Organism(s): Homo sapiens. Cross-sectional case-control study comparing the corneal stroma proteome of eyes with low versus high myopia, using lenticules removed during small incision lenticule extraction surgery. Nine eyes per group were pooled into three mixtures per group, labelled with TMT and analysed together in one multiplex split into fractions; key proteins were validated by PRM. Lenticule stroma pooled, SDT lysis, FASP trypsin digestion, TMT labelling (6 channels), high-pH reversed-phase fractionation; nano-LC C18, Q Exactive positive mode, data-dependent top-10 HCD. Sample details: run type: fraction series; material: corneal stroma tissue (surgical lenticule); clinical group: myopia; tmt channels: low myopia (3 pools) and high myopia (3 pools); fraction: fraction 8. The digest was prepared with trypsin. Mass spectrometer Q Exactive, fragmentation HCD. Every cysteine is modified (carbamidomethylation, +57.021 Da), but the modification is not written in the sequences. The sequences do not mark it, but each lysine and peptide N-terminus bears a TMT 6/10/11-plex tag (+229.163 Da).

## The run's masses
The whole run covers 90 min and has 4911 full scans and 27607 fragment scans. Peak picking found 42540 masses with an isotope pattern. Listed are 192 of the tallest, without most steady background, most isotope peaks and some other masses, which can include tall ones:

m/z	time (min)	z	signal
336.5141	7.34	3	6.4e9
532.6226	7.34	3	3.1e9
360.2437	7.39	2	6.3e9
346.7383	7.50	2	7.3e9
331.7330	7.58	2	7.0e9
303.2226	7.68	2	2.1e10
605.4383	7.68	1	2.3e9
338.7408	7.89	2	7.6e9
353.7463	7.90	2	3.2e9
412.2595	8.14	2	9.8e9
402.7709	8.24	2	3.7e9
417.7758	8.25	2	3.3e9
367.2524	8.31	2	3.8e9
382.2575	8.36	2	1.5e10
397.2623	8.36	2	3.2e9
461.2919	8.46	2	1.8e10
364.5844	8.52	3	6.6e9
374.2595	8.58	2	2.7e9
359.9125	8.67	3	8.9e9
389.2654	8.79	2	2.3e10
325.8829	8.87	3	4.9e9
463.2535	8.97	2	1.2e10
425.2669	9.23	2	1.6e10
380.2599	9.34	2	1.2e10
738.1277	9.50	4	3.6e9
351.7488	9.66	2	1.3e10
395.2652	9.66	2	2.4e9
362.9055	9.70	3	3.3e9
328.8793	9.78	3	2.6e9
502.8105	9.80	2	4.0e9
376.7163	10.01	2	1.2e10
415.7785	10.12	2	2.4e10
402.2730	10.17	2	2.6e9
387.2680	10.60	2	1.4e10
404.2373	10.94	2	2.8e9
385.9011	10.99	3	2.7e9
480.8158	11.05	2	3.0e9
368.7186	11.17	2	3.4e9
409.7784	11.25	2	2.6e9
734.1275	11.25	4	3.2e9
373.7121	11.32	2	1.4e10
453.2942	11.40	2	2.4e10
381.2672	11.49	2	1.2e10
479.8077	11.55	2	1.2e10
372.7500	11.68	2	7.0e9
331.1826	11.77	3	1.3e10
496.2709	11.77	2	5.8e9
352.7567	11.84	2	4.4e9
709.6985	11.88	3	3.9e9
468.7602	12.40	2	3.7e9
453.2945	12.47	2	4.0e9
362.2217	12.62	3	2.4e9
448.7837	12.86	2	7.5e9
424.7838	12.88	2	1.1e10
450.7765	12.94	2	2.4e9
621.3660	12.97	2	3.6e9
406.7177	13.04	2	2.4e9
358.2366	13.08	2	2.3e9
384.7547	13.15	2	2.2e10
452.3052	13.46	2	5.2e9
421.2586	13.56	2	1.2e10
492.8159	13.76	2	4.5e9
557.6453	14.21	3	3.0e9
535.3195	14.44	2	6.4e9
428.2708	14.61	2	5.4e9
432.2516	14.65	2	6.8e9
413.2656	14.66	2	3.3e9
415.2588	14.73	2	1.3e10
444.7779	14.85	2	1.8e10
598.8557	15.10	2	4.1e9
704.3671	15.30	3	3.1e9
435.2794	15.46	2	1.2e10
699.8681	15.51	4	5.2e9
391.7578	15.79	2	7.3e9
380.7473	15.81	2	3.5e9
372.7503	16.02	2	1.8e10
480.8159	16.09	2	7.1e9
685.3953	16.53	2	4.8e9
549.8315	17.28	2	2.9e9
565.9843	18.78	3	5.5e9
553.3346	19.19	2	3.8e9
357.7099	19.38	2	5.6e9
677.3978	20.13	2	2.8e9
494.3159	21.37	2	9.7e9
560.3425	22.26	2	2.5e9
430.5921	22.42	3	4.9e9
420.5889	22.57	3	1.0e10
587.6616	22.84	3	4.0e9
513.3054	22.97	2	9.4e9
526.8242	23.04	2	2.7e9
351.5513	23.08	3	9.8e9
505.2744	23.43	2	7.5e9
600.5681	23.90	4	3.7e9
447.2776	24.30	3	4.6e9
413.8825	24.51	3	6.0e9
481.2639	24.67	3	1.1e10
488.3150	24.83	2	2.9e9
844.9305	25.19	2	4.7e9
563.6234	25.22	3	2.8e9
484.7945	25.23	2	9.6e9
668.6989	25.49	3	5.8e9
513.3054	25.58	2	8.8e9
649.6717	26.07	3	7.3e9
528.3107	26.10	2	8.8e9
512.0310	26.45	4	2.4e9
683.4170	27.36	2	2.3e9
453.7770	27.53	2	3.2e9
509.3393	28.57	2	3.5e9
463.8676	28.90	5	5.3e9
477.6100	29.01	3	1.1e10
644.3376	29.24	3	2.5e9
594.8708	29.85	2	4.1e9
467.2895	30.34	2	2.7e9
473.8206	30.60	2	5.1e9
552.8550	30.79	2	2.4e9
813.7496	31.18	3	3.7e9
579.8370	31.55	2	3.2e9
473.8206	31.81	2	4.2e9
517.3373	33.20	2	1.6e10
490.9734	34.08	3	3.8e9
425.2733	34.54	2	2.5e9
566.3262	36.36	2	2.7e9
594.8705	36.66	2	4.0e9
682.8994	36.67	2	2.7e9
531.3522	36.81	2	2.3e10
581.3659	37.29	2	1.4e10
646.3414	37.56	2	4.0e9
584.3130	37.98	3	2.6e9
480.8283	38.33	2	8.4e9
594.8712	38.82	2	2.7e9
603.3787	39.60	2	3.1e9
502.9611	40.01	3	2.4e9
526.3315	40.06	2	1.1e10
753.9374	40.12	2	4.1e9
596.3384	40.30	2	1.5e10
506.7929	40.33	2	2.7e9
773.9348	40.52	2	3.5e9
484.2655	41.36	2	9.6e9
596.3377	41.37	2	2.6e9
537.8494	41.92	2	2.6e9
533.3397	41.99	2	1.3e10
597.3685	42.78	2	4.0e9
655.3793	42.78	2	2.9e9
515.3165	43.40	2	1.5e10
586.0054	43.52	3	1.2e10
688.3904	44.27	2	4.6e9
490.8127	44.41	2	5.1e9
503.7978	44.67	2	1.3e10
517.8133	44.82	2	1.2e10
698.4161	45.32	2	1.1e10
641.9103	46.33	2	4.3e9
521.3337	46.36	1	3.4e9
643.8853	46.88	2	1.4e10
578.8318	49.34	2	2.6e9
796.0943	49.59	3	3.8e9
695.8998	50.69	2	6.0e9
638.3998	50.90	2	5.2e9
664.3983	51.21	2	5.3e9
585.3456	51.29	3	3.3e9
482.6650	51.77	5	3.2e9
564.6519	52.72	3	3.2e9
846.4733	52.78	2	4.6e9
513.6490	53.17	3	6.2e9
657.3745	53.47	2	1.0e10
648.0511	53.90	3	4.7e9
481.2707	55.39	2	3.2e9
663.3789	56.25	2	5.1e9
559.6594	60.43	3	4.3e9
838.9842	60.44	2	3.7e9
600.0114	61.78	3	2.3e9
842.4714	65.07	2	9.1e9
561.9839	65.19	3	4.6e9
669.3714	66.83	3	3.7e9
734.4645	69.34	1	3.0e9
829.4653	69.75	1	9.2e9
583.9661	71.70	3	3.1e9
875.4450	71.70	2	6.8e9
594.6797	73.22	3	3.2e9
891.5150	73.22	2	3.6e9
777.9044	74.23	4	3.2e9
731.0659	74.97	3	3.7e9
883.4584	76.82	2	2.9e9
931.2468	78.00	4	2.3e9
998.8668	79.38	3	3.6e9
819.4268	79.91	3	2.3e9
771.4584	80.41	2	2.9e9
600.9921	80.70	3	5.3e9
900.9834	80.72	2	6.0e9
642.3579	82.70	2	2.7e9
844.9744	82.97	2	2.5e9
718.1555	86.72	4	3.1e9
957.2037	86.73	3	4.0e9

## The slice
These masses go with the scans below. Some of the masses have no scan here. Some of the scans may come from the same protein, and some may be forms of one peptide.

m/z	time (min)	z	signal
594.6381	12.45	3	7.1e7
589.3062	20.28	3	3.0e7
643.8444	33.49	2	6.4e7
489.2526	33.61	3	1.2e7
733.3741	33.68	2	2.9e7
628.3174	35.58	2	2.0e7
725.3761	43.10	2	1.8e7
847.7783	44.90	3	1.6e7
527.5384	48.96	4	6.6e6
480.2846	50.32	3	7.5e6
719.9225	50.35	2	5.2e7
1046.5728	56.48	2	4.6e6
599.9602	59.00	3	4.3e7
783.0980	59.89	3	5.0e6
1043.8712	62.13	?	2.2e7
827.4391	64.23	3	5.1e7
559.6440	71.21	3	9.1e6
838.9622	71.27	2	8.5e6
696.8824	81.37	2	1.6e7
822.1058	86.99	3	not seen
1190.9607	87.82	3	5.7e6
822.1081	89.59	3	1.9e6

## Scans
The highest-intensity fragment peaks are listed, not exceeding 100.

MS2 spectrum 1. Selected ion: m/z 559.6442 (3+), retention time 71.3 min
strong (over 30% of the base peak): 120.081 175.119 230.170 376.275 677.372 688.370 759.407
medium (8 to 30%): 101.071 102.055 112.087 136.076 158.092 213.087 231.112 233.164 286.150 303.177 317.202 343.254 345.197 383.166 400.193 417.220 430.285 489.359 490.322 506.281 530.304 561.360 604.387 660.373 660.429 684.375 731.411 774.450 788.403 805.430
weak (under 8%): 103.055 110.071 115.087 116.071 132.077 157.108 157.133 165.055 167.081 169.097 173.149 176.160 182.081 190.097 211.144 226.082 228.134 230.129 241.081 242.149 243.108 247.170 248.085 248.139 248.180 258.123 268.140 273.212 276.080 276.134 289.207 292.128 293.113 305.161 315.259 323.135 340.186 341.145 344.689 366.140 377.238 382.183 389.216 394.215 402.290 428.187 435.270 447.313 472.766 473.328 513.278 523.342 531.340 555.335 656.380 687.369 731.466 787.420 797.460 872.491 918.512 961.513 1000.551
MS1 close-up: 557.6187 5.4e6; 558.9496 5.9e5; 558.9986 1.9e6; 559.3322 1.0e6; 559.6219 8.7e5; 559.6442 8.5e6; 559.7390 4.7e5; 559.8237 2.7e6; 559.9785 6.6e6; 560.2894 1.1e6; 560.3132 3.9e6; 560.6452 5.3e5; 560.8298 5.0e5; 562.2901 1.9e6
Proposed peptides:
1) SLEEAIQFINQR (very strong)
Protein: Aldehyde dehydrogenase, dimeric NADP-preferring (ALDH3A1, P30838)
Assignments: 101.071 is Imm-Q | 102.055 is Imm-E | 112.087 is Imm-R-NH3 | 120.081 is Imm-F | 157.108 is y1-H2O | 158.092 is y1-NH3 | 175.119 is y1 | 228.134 is internal IN | 230.170 is whole tag | 242.149 is internal IQ | 243.108 is internal NQ | 248.139 is internal QF-CO | 276.134 is internal QF | 286.150 is y2-NH3 | 289.207 is a1 | 303.177 is y2 | 317.202 is b1 | 389.216 is internal IQF | 400.193 is y3-NH3 | 402.290 is a2 | 417.220 is y3 | 430.285 is b2 | 513.278 is y4-NH3 | 530.304 is y4 | 660.373 is a4 | 677.372 is y5 | 688.370 is b4 | 731.411 is a5 | 759.407 is b5 | 788.403 is y6-NH3 | 805.430 is y6 | 872.491 is b6 | 918.512 is y7 | 1000.551 is b7

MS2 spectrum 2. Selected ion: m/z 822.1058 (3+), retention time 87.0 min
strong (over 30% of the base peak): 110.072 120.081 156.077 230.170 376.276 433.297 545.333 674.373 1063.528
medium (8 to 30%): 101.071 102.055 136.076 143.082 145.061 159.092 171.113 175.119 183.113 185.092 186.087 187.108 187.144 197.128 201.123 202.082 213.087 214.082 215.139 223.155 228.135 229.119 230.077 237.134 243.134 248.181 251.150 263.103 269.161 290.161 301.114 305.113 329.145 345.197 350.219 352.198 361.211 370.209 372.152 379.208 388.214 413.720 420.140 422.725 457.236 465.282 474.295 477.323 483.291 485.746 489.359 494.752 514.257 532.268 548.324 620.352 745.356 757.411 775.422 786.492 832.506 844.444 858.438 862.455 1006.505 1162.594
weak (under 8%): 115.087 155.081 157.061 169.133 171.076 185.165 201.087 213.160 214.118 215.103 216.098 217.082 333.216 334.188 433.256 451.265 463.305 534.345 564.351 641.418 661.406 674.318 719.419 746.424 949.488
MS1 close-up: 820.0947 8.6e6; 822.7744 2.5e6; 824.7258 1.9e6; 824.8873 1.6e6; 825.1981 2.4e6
Proposed peptides:
1) MIAETSSGGVAANDVIVHITLH (very strong)
Protein: Aldehyde dehydrogenase, dimeric NADP-preferring (ALDH3A1, P30838)
Assignments: 102.055 is Imm-E | 110.072 is Imm-H | 156.077 is y1 | 202.082 is internal SGG | 214.118 is internal GGV | 228.135 is internal GVA | 230.170 is whole tag | 251.150 is y2-H2O | 269.161 is y2 | 301.114 is internal AND | 329.145 is internal NDV | 333.216 is a1 | 350.219 is internal IVH | 352.198 is y3-H2O | 361.211 is b1 | 370.209 is y3 | 372.152 is internal AAND | 451.265 is internal VHIT | 463.305 is internal IVHI | 465.282 is y4-H2O | 474.295 is b2 | 483.291 is y4 | 545.333 is b3 | 620.352 is y5 | 674.373 is b4 | 719.419 is y6 | 757.411 is b5-H2O | 775.422 is b5 | 832.506 is y7 | 844.444 is b6-H2O | 862.455 is b6 | 949.488 is b7 | 1006.505 is b8 | 1063.528 is b9 | 1162.594 is b10

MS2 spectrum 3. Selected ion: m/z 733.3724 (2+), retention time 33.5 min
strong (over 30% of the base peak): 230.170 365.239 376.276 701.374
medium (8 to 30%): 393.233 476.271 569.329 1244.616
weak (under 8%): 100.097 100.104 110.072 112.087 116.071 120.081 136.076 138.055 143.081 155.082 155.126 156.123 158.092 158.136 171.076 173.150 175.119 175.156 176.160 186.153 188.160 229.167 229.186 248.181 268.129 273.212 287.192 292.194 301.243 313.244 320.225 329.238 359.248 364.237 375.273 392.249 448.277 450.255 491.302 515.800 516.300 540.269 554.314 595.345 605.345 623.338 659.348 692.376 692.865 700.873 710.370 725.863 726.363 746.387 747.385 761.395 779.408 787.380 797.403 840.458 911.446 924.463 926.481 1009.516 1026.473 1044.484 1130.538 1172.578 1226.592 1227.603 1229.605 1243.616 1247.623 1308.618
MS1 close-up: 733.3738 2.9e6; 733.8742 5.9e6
Proposed peptides:
1) YM[Oxidation]FSSNDK (very strong)
Protein: Aldehyde dehydrogenase, dimeric NADP-preferring (ALDH3A1, P30838)
Assignments: 120.081 is Imm-F | 136.076 is Imm-Y | 230.170 is whole tag | 359.248 is y1-NH3 | 365.239 is a1 | 376.276 is y1 | 393.233 is b1 | 476.271 is b2-CH4SO | 491.302 is y2 | 540.269 is b2 | 605.345 is y3 | 623.338 is b3-CH4SO | 659.348 is a3 | 692.376 is y4 | 701.374 is prec-CH4SO^2 | 710.370 is b4-CH4SO | 761.395 is y5-H2O | 779.408 is y5 | 797.403 is b5-CH4SO | 911.446 is b6-CH4SO | 926.481 is y6 | 1009.516 is y7-CH4SO | 1026.473 is b7-CH4SO

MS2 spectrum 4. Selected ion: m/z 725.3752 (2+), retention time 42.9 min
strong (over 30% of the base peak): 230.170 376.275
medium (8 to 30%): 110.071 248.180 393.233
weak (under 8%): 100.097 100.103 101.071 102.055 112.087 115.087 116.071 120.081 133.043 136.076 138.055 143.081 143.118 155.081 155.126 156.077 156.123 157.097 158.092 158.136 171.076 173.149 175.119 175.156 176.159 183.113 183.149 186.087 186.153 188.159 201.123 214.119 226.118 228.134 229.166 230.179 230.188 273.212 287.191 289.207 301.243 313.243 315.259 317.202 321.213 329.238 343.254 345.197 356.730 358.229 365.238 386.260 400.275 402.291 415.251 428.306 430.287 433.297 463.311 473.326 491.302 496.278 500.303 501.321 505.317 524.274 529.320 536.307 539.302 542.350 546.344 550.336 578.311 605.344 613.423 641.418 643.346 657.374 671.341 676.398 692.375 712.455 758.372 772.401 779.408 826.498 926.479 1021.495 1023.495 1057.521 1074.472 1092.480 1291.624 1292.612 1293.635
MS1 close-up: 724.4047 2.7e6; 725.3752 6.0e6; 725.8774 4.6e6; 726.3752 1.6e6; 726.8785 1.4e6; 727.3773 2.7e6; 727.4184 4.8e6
Against scan 3, this peptide measures about 15.99 Da lighter. The peaks in common include scan 3's b1, y1, y2, y3, y4, y5 and y6. Moved by the same mass: scan 3's b2 to 524.274.
Proposed peptides:
1) YMFSSNDK (very strong)
Protein: Aldehyde dehydrogenase, dimeric NADP-preferring (ALDH3A1, P30838)
Assignments: 120.081 is Imm-F | 136.076 is Imm-Y | 230.170 is whole tag | 365.238 is a1 | 376.275 is y1 | 393.233 is b1 | 491.302 is y2 | 496.278 is a2 | 524.274 is b2 | 605.344 is y3 | 643.346 is a3 | 671.341 is b3 | 692.375 is y4 | 758.372 is b4 | 779.408 is y5 | 926.479 is y6 | 1057.521 is y7 | 1074.472 is b7

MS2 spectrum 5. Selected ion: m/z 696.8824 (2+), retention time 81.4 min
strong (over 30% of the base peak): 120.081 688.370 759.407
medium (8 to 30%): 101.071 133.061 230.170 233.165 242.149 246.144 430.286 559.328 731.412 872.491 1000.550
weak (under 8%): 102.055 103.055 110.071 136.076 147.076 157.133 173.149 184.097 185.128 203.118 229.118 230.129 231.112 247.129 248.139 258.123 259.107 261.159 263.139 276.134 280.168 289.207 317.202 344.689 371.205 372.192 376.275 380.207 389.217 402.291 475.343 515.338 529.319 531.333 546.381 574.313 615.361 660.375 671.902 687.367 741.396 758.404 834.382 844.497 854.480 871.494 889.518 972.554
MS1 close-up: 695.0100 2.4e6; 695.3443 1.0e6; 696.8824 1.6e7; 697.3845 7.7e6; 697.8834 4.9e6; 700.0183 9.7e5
Relative to scan 1, this peptide measures about 284.16 Da lighter. Shared peaks include scan 1's b1, b2, b4, b5, b6 and b7. Shifted by that mass: that scan's y3 to 133.061 (y1 here), y4 to 246.144 (y2 here).
Proposed peptides:
1) SLEEAIQFIN (very strong)
Protein: Aldehyde dehydrogenase, dimeric NADP-preferring (ALDH3A1, P30838)
Assignments: 101.071 is Imm-Q | 102.055 is Imm-E | 120.081 is Imm-F | 133.061 is y1 | 157.133 is internal AI-CO | 185.128 is internal AI | 229.118 is y2-NH3 | 230.170 is whole tag | 233.165 is internal FI-CO | 242.149 is internal IQ | 246.144 is y2 | 248.139 is internal QF-CO | 261.159 is internal FI | 276.134 is internal QF | 289.207 is a1 | 317.202 is b1 | 389.217 is internal IQF | 402.291 is a2 | 430.286 is b2 | 531.333 is a3 | 559.328 is b3 | 660.375 is a4 | 688.370 is b4 | 731.412 is a5 | 741.396 is b5-H2O | 759.407 is b5 | 844.497 is a6 | 854.480 is b6-H2O | 872.491 is b6 | 972.554 is a7 | 1000.550 is b7

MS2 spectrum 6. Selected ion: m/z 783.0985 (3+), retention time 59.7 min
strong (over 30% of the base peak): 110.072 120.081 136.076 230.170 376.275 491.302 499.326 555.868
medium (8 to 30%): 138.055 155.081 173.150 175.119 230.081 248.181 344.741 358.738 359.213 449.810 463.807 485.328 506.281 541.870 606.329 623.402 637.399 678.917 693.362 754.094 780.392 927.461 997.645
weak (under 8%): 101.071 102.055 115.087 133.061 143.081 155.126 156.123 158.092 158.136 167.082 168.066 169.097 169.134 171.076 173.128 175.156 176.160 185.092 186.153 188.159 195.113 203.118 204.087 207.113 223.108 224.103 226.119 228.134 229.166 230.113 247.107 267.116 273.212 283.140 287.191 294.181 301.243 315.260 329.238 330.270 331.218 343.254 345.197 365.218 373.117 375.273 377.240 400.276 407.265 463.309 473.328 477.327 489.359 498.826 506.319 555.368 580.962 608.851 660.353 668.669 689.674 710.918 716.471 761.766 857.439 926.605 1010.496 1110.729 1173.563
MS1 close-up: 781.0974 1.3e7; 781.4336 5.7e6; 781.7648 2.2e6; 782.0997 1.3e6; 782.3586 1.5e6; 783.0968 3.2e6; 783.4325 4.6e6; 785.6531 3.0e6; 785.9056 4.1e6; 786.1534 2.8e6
Proposed peptides:
1) EKPLALYM[Oxidation]FSSN[Deamidated]DK (very strong)
Protein: Aldehyde dehydrogenase, dimeric NADP-preferring (ALDH3A1, P30838)
Assignments: 102.055 is Imm-E | 120.081 is Imm-F | 136.076 is Imm-Y | 230.170 is whole tag | 331.218 is a1 | 358.738 is b2^2 | 359.213 is b1 | 376.275 is y1 | 407.265 is b3^2 | 463.807 is b4^2 | 491.302 is y2 | 499.326 is b5^2 | 555.868 is b6^2 | 606.329 is y3 | 637.399 is b7^2 | 693.362 is y4 | 710.918 is b8^2 | 716.471 is b2 | 761.766 is prec-CH4SO^3 | 780.392 is y5 | 926.605 is b4 | 927.461 is y6 | 997.645 is b5 | 1010.496 is y7-CH4SO | 1110.729 is b6 | 1173.563 is y8-CH4SO

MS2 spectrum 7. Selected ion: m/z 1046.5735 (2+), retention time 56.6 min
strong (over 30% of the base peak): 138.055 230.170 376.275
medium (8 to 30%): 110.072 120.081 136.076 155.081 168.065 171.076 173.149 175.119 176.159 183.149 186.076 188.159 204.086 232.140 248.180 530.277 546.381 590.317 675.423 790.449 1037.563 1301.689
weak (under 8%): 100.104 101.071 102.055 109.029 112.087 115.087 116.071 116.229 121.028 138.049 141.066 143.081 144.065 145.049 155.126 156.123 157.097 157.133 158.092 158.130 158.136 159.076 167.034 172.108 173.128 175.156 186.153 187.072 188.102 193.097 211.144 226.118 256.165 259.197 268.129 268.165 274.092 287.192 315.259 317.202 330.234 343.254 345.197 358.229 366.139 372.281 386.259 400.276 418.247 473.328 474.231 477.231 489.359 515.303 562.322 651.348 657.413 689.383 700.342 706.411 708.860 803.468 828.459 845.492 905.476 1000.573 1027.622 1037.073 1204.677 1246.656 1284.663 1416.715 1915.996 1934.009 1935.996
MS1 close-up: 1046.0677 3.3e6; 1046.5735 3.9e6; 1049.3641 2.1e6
Proposed peptides:
1) SCLVRPLMN[Deamidated]DEGLK at M+1 (strong)
Protein: Aldehyde dehydrogenase, dimeric NADP-preferring (ALDH3A1, P30838)
Assignments: 102.055 is Imm-E | 112.087 is Imm-R-NH3 | 230.170 is whole tag | 317.202 is b1 | 376.275 is y1 | 477.231 is b2 | 489.359 is y2 | 546.381 is y3 | 562.322 is a3 | 590.317 is b3 | 651.348 is b9^2 | 657.413 is y4-H2O | 675.423 is y4 | 689.383 is b4 | 700.342 is b10-NH3^2 | 708.860 is b10^2 | 790.449 is y5 | 828.459 is b5-NH3 | 845.492 is b5 | 905.476 is y6 | 1037.073 is prec-H2O^2 | 1037.563 is prec-NH3^2 | 1246.656 is y9 | 1284.663 is b9-NH3 | 1301.689 is b9 | 1416.715 is b10

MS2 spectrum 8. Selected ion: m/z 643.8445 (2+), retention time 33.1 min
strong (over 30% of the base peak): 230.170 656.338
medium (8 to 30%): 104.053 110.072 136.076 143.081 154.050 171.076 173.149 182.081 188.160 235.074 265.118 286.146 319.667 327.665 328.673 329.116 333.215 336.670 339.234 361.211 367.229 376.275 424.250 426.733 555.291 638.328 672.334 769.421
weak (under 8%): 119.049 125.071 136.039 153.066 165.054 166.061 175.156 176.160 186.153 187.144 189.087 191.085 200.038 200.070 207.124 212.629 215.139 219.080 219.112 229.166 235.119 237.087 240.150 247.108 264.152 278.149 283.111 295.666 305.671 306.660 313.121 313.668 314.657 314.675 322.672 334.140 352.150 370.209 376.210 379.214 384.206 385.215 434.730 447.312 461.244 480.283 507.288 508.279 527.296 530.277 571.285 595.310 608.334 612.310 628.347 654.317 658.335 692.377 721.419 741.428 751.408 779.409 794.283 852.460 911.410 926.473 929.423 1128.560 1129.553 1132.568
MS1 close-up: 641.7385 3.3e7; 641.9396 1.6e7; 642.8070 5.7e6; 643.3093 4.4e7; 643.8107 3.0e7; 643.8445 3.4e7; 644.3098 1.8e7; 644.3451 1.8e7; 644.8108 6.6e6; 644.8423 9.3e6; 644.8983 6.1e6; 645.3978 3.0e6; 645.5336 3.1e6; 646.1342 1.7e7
Proposed peptides: unidentified

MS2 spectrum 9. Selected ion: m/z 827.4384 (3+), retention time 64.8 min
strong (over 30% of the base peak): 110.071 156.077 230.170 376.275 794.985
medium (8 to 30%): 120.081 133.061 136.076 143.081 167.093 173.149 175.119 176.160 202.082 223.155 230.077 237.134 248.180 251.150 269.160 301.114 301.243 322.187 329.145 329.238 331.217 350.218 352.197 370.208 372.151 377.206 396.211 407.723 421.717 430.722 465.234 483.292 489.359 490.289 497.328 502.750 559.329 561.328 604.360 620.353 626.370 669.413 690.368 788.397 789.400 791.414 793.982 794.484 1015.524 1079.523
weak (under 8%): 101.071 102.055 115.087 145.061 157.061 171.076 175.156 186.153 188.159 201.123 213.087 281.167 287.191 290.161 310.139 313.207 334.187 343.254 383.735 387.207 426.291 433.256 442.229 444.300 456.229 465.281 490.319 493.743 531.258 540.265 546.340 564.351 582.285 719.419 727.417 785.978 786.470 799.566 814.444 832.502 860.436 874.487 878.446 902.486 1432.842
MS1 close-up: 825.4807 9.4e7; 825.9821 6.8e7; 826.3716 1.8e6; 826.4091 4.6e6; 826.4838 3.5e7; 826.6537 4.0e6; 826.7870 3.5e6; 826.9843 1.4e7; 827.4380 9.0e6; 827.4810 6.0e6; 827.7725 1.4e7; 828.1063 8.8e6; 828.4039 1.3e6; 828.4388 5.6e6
Compared with scan 2, the neutral mass is about 16.00 Da heavier. Recurring here: scan 2's y1, y2, y3, y4, y5, y6 and y7. Moved by the same mass: that scan's b1 to 377.206, b2 to 490.289, b3 to 561.328, b4 to 690.368, b5 to 791.414.
Proposed peptides:
1) M[Oxidation]IAETSSGGVAANDVIVHITLH (very strong)
Protein: Aldehyde dehydrogenase, dimeric NADP-preferring (ALDH3A1, P30838)
Assignments: 102.055 is Imm-E | 110.071 is Imm-H | 156.077 is y1 | 202.082 is internal SGG | 230.170 is whole tag | 251.150 is y2-H2O | 269.160 is y2 | 301.114 is internal AND | 329.145 is internal NDV | 350.218 is internal IVH | 352.197 is y3-H2O | 370.208 is y3 | 372.151 is internal AAND | 377.206 is b1 | 426.291 is b2-CH4SO | 442.229 is internal NDVI | 465.281 is y4-H2O | 483.292 is y4 | 490.289 is b2 | 497.328 is b3-CH4SO | 561.328 is b3 | 620.353 is y5 | 626.370 is b4-CH4SO | 690.368 is b4 | 719.419 is y6 | 727.417 is b5-CH4SO | 791.414 is b5 | 832.502 is y7 | 860.436 is b6-H2O | 878.446 is b6 | 1015.524 is b9-CH4SO | 1079.523 is b9

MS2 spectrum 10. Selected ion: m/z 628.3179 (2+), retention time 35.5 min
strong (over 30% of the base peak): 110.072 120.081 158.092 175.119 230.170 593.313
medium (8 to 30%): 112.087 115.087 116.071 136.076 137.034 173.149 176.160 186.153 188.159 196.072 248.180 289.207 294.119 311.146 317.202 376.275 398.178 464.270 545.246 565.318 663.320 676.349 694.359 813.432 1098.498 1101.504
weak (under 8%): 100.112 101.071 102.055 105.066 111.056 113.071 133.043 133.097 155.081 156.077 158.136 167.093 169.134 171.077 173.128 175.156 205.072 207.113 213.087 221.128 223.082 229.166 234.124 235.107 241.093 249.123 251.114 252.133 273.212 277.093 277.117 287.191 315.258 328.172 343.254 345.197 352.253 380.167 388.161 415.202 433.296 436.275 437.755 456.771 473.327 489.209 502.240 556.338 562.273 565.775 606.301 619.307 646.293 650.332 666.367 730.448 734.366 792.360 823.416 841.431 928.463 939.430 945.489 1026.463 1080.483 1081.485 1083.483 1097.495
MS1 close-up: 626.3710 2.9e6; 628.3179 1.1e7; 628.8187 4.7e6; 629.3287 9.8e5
Proposed peptides:
1) SFETFSH[Oxidation]R (strong)
Protein: Aldehyde dehydrogenase, dimeric NADP-preferring (ALDH3A1, P30838)
Assignments: 102.055 is Imm-E | 110.072 is Imm-H | 112.087 is Imm-R-NH3 | 120.081 is Imm-F | 158.092 is y1-NH3 | 175.119 is y1 | 207.113 is internal FS-CO | 221.128 is internal TF-CO | 223.082 is internal SH[Oxidation]-H2O | 230.170 is whole tag | 235.107 is internal FS | 241.093 is internal SH[Oxidation] | 249.123 is internal TF | 277.117 is internal FE | 289.207 is a1 | 311.146 is y2-NH3 | 317.202 is b1 | 328.172 is y2 | 388.161 is internal FSH[Oxidation] | 398.178 is y3-NH3 | 415.202 is y3 | 436.275 is a2 | 464.270 is b2 | 489.209 is internal TFSH[Oxidation] | 545.246 is y4-NH3 | 562.273 is y4 | 565.318 is a3 | 593.313 is b3 | 619.307 is prec-H2O^2 | 646.293 is y5-NH3 | 663.320 is y5 | 666.367 is a4 | 676.349 is b4-H2O | 694.359 is b4 | 792.360 is y6 | 813.432 is a5 | 823.416 is b5-H2O | 841.431 is b5 | 928.463 is b6 | 939.430 is y7

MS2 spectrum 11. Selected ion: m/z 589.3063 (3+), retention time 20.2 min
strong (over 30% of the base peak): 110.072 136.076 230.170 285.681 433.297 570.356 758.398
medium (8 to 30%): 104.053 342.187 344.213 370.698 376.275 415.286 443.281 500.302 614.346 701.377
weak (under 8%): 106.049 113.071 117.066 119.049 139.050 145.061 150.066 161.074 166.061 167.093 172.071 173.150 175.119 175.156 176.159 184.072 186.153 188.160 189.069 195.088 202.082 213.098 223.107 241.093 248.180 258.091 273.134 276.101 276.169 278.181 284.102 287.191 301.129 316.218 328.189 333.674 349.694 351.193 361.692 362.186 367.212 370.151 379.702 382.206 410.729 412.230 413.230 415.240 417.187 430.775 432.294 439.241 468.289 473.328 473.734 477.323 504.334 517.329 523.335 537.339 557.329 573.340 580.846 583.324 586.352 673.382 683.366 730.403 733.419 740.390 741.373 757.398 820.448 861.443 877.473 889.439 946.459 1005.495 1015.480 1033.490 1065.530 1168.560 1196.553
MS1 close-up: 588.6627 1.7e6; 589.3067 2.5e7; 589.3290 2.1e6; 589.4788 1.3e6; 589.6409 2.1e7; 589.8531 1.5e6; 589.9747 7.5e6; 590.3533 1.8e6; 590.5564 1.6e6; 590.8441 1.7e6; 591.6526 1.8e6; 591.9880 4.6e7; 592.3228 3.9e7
Proposed peptides:
1) GGVGNSGMGSYHGK (very strong)
Protein: Aldehyde dehydrogenase, dimeric NADP-preferring (ALDH3A1, P30838)
Assignments: 104.053 is Imm-M | 110.072 is Imm-H | 117.066 is internal SG-CO | 136.076 is Imm-Y | 145.061 is internal SG | 161.074 is internal GM-CO | 167.093 is internal HG-CO | 172.071 is internal GN | 184.072 is internal NS-H2O | 189.069 is internal GM | 195.088 is internal HG | 202.082 is internal NS | 230.170 is whole tag | 258.091 is internal SGM-H2O | 273.134 is internal YH-CO | 276.101 is internal SGM | 285.681 is y3^2 | 287.191 is b1 | 301.129 is internal YH | 316.218 is a2 | 344.213 is b2 | 367.212 is y4^2 | 376.275 is y1 | 410.729 is y5^2 | 415.286 is a3 | 433.297 is y2 | 439.241 is y6^2 | 443.281 is b3 | 500.302 is b4 | 570.356 is y3 | 586.352 is a5 | 614.346 is b5 | 673.382 is a6 | 683.366 is b6-H2O | 701.377 is b6 | 730.403 is a7 | 733.419 is y4 | 740.390 is b7-H2O | 741.373 is b7-NH3 | 758.398 is b7 | 820.448 is y5 | 861.443 is a8 | 877.473 is y6 | 889.439 is b8 | 946.459 is b9 | 1005.495 is a10 | 1015.480 is b10-H2O | 1033.490 is b10 | 1065.530 is y8 | 1168.560 is a11 | 1196.553 is b11

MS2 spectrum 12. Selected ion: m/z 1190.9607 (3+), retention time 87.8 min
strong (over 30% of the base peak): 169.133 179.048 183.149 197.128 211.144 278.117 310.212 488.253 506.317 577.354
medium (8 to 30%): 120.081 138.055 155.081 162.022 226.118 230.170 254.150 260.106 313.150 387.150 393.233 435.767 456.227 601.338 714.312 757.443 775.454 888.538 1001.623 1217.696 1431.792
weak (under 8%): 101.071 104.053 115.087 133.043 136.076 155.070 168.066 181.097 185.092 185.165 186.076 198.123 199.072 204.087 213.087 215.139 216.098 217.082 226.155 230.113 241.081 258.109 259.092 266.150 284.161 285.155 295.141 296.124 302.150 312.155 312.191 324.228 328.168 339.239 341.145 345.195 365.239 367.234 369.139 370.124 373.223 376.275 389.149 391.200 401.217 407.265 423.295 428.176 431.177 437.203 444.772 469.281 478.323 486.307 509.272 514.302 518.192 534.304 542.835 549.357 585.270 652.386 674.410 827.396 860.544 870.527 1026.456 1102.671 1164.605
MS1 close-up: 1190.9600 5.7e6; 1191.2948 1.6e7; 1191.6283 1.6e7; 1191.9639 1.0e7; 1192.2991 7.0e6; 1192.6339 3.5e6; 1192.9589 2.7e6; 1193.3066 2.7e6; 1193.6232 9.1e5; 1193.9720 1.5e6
Proposed peptides:
1) YIAPTILTDVDPQSPVMQEEIFGPVLPIVC (very strong)
Protein: Aldehyde dehydrogenase, dimeric NADP-preferring (ALDH3A1, P30838)
Assignments: 101.071 is Imm-Q | 104.053 is Imm-M | 120.081 is Imm-F | 133.043 is Imm-C(cam) | 136.076 is Imm-Y | 155.081 is internal GP | 169.133 is internal PV-CO | 179.048 is y1 | 183.149 is internal LP-CO | 185.092 is internal SP | 197.128 is internal PV | 198.123 is internal PQ-CO | 199.072 is internal TD-H2O | 211.144 is internal LP | 213.087 is internal DP | 215.139 is internal TI | 216.098 is internal QS | 217.082 is internal TD | 226.118 is internal PQ | 230.113 is internal QE-CO | 230.170 is whole tag | 241.081 is internal EE-H2O | 254.150 is internal GPV | 258.109 is internal QE | 259.092 is internal EE | 260.106 is y2-H2O | 266.150 is internal SPV-H2O | 278.117 is y2 | 284.161 is internal SPV | 295.141 is internal PQS-H2O | 302.150 is internal FGP | 310.212 is internal PVL | 312.155 is internal VDP | 312.191 is internal PTI | 313.150 is internal PQS | 324.228 is internal LPI | 328.168 is internal PVM | 341.145 is internal DPQ | 365.239 is a1 | 367.234 is internal GPVL | 369.139 is internal QEE-H2O | 387.150 is internal QEE | 389.149 is internal MQE | 391.200 is y3 | 393.233 is b1 | 401.217 is internal FGPV | 407.265 is internal PVLP | 423.295 is internal VLPI | 428.176 is internal DPQS | 431.177 is internal TDVD | 456.227 is internal PVMQ | 478.323 is a2 | 488.253 is y4 | 506.317 is b2 | 509.272 is internal PQSPV | 518.192 is internal MQEE | 549.357 is a3 | 577.354 is b3 | 585.270 is internal PVMQE | 601.338 is y5 | 674.410 is b4 | 714.312 is internal PVMQEE | 757.443 is b5-H2O | 775.454 is b5 | 860.544 is a6 | 870.527 is b6-H2O | 888.538 is b6 | 1001.623 is b7 | 1102.671 is b8 | 1217.696 is b9 | 1431.792 is b11

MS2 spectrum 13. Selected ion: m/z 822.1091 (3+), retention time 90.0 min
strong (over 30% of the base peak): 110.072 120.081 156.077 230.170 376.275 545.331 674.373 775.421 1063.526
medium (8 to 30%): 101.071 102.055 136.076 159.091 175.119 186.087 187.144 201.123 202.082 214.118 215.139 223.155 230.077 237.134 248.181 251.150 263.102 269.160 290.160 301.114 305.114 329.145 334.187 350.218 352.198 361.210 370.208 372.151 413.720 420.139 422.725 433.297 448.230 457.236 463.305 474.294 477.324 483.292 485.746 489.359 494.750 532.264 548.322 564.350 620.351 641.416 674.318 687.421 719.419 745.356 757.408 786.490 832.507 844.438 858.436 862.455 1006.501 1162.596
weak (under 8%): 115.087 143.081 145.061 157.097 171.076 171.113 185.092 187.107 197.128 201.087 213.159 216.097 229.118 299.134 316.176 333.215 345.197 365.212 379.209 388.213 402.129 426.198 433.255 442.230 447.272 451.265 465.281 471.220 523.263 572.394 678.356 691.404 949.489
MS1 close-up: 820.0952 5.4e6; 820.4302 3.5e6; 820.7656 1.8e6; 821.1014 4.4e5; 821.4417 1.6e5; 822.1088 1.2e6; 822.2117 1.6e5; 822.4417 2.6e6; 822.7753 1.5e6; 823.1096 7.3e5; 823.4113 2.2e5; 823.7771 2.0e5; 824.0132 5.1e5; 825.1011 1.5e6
Same precursor as scan 2, but 3 min later. The peaks in common include that scan's b10, y1, y2, y3, y4, y5, y6 and y7.
Proposed peptides:
1) MIAETSSGGVAANDVIVHITLH (very strong)
Protein: Aldehyde dehydrogenase, dimeric NADP-preferring (ALDH3A1, P30838)
Assignments: 102.055 is Imm-E | 110.072 is Imm-H | 115.087 is internal AA-CO | 143.081 is internal AA | 145.061 is internal SG | 156.077 is y1 | 157.097 is internal GV | 171.113 is internal VA | 186.087 is internal AN | 187.144 is internal IT-CO | 197.128 is internal IT-H2O | 201.087 is internal AE | 202.082 is internal SGG | 213.159 is internal VI | 214.118 is internal GGV | 215.139 is internal IT | 230.077 is internal ND | 230.170 is whole tag | 237.134 is internal VH | 251.150 is y2-H2O | 269.160 is y2 | 301.114 is internal AND | 329.145 is internal NDV | 333.215 is a1 | 350.218 is internal IVH | 352.198 is y3-H2O | 361.210 is b1 | 370.208 is y3 | 372.151 is internal AAND | 442.230 is internal NDVI | 451.265 is internal VHIT | 463.305 is internal IVHI | 465.281 is y4-H2O | 474.294 is b2 | 483.292 is y4 | 545.331 is b3 | 620.351 is y5 | 674.373 is b4 | 719.419 is y6 | 757.408 is b5-H2O | 775.421 is b5 | 832.507 is y7 | 844.438 is b6-H2O | 862.455 is b6 | 949.489 is b7 | 1006.501 is b8 | 1063.526 is b9 | 1162.596 is b10

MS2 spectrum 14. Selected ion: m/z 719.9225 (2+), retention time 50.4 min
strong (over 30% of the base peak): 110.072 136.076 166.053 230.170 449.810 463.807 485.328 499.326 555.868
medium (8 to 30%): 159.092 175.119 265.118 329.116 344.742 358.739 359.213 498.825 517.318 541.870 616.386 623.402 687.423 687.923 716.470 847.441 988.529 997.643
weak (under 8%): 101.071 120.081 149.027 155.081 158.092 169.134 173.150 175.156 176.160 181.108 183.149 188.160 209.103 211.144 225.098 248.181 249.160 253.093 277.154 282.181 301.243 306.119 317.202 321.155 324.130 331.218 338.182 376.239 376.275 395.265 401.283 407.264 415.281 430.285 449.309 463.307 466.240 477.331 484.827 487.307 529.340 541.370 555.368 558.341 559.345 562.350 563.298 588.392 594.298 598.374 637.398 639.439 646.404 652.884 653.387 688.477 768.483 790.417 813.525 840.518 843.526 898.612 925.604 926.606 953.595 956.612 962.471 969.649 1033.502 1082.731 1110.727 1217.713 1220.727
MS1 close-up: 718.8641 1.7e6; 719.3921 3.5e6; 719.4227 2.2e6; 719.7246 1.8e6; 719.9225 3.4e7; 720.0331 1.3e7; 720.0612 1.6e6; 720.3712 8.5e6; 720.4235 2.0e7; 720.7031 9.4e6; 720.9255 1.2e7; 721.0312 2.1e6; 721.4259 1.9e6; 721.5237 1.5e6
Compared with scan 6, the neutral mass is about 908.44 Da lighter. Recurring here: scan 6's b2, b4, b4^2, b5, b5^2, b6, b6^2 and b7^2.
Proposed peptides:
1) EKPLALYM[Oxidation] (very strong)
Protein: Aldehyde dehydrogenase, dimeric NADP-preferring (ALDH3A1, P30838)
Assignments: 136.076 is Imm-Y | 166.053 is y1 | 230.170 is whole tag | 265.118 is y2-CH4SO | 282.181 is internal PLA | 329.116 is y2 | 331.218 is a1 | 359.213 is b1 | 395.265 is internal PLAL | 463.807 is b4^2 | 499.326 is b5^2 | 555.868 is b6^2 | 637.398 is b7^2 | 639.439 is internal KPLA | 687.923 is prec-CH4SO^2 | 688.477 is a2 | 716.470 is b2 | 813.525 is b3 | 898.612 is a4 | 926.606 is b4 | 969.649 is a5 | 997.643 is b5 | 1082.731 is a6 | 1110.727 is b6

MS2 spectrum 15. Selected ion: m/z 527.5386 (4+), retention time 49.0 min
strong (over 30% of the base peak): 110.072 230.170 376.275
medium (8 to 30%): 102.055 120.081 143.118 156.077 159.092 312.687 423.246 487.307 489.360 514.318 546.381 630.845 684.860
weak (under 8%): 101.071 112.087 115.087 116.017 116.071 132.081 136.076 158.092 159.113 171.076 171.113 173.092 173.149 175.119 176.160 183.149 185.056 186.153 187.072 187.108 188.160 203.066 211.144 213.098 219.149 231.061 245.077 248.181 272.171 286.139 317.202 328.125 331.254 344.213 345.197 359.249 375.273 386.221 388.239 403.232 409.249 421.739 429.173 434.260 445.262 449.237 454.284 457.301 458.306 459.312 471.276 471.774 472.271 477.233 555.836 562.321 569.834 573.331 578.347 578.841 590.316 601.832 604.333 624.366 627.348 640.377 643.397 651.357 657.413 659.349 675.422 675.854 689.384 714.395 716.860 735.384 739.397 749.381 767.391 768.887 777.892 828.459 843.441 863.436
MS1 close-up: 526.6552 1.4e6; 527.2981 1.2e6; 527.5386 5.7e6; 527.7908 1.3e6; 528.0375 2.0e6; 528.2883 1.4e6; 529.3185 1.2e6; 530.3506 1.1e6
Proposed peptides:
1) SCLVRPLM[Oxidation]N[Deamidated]DEGLK (strong)
2) SCLVRP[Oxidation]LMN[Deamidated]DEGLK (very weak)
These differ only in where the modification sits.
Protein: Aldehyde dehydrogenase, dimeric NADP-preferring (ALDH3A1, P30838)
Assignments (best match): 102.055 is Imm-E | 112.087 is Imm-R-NH3 | 230.170 is whole tag | 317.202 is b1 | 359.249 is y1-NH3 | 376.275 is y1 | 423.246 is b5^2 | 449.237 is a2 | 471.774 is b6^2 | 477.233 is b2 | 489.360 is y2 | 546.381 is y3 | 562.321 is a3 | 590.316 is b3 | 601.832 is b8^2 | 657.413 is y4-H2O | 659.349 is b9^2 | 675.422 is y4 | 689.384 is b4 | 716.860 is b10^2 | 828.459 is b5-NH3

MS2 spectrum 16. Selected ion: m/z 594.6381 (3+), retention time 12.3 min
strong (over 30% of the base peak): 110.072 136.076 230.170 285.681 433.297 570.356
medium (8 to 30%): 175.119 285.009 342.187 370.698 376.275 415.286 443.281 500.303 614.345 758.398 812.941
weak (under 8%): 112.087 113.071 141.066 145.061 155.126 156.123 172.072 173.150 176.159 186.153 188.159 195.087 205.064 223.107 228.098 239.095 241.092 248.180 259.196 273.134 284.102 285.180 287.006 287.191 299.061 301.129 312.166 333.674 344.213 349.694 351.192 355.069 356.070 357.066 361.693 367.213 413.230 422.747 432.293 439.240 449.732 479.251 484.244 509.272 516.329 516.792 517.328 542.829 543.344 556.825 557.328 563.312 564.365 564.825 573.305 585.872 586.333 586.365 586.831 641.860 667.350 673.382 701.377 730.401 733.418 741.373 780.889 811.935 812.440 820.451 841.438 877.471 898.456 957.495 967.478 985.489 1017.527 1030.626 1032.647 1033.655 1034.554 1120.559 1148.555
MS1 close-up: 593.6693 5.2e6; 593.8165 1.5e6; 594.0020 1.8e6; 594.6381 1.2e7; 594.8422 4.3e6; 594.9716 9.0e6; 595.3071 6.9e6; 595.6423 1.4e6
Against scan 11, this peptide measures about 16.00 Da heavier. Shared peaks include that scan's y2, y3, y3^2, y4, y4^2, y5, y6 and y6^2.
Proposed peptides:
1) GGVGNSGM[Oxidation]GSYHGK (very strong)
Protein: Aldehyde dehydrogenase, dimeric NADP-preferring (ALDH3A1, P30838)
Assignments: 110.072 is Imm-H | 136.076 is Imm-Y | 145.061 is internal SG | 172.072 is internal GN | 195.087 is internal HG | 205.064 is internal GM[Oxidation] | 230.170 is whole tag | 259.196 is a1 | 273.134 is internal YH-CO | 285.681 is y3^2 | 287.191 is b1 | 301.129 is internal YH | 344.213 is b2 | 367.213 is y4^2 | 376.275 is y1 | 415.286 is a3 | 433.297 is y2 | 439.240 is y6^2 | 443.281 is b3 | 500.303 is b4 | 570.356 is y3 | 573.305 is prec-CH4SO^3 | 614.345 is b5 | 673.382 is a6 | 701.377 is b6 | 730.401 is a7 | 733.418 is y4 | 741.373 is b7-NH3 | 758.398 is b7 | 820.451 is y5 | 841.438 is b8-CH4SO | 877.471 is y6 | 898.456 is b9-CH4SO | 985.489 is b10-CH4SO | 1017.527 is y8-CH4SO | 1148.555 is b11-CH4SO

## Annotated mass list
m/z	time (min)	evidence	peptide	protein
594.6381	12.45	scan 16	GGVGNSGM[Oxidation]GSYHGK	ALDH3A1
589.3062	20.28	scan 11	GGVGNSGMGSYHGK	ALDH3A1
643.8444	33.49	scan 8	not assigned	-
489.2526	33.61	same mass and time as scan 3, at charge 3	YM[Oxidation]FSSNDK	ALDH3A1
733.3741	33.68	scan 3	YM[Oxidation]FSSNDK	ALDH3A1
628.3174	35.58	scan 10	SFETFSH[Oxidation]R	ALDH3A1
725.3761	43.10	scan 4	YMFSSNDK	ALDH3A1
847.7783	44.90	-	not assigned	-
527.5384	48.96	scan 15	SCLVRPLM[Oxidation]N[Deamidated]DEGLK (site uncertain)	ALDH3A1
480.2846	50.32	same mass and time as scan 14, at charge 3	EKPLALYM[Oxidation]	ALDH3A1
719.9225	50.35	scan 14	EKPLALYM[Oxidation]	ALDH3A1
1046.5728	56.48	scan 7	SCLVRPLMN[Deamidated]DEGLK at M+1	ALDH3A1
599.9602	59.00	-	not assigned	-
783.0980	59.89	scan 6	EKPLALYM[Oxidation]FSSN[Deamidated]DK	ALDH3A1
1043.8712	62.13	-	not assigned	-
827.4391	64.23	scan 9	M[Oxidation]IAETSSGGVAANDVIVHITLH	ALDH3A1
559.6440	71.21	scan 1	SLEEAIQFINQR	ALDH3A1
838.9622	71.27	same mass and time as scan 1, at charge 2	SLEEAIQFINQR	ALDH3A1
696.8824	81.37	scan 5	SLEEAIQFIN	ALDH3A1
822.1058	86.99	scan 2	MIAETSSGGVAANDVIVHITLH	ALDH3A1
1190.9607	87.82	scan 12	YIAPTILTDVDPQSPVMQEEIFGPVLPIVC	ALDH3A1
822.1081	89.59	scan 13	MIAETSSGGVAANDVIVHITLH	ALDH3A1

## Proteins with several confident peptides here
- Scans 1, 2, 3, 4, 5, 6, 7, 9, 10, 11, 12, 13, 14, 15 and 16: 10 peptides of Aldehyde dehydrogenase, dimeric NADP-preferring (ALDH3A1, P30838). These scans cover residues 315-344, 347-372, 377-398, 403-416, 418-425 and 427-440 of its 453 residues.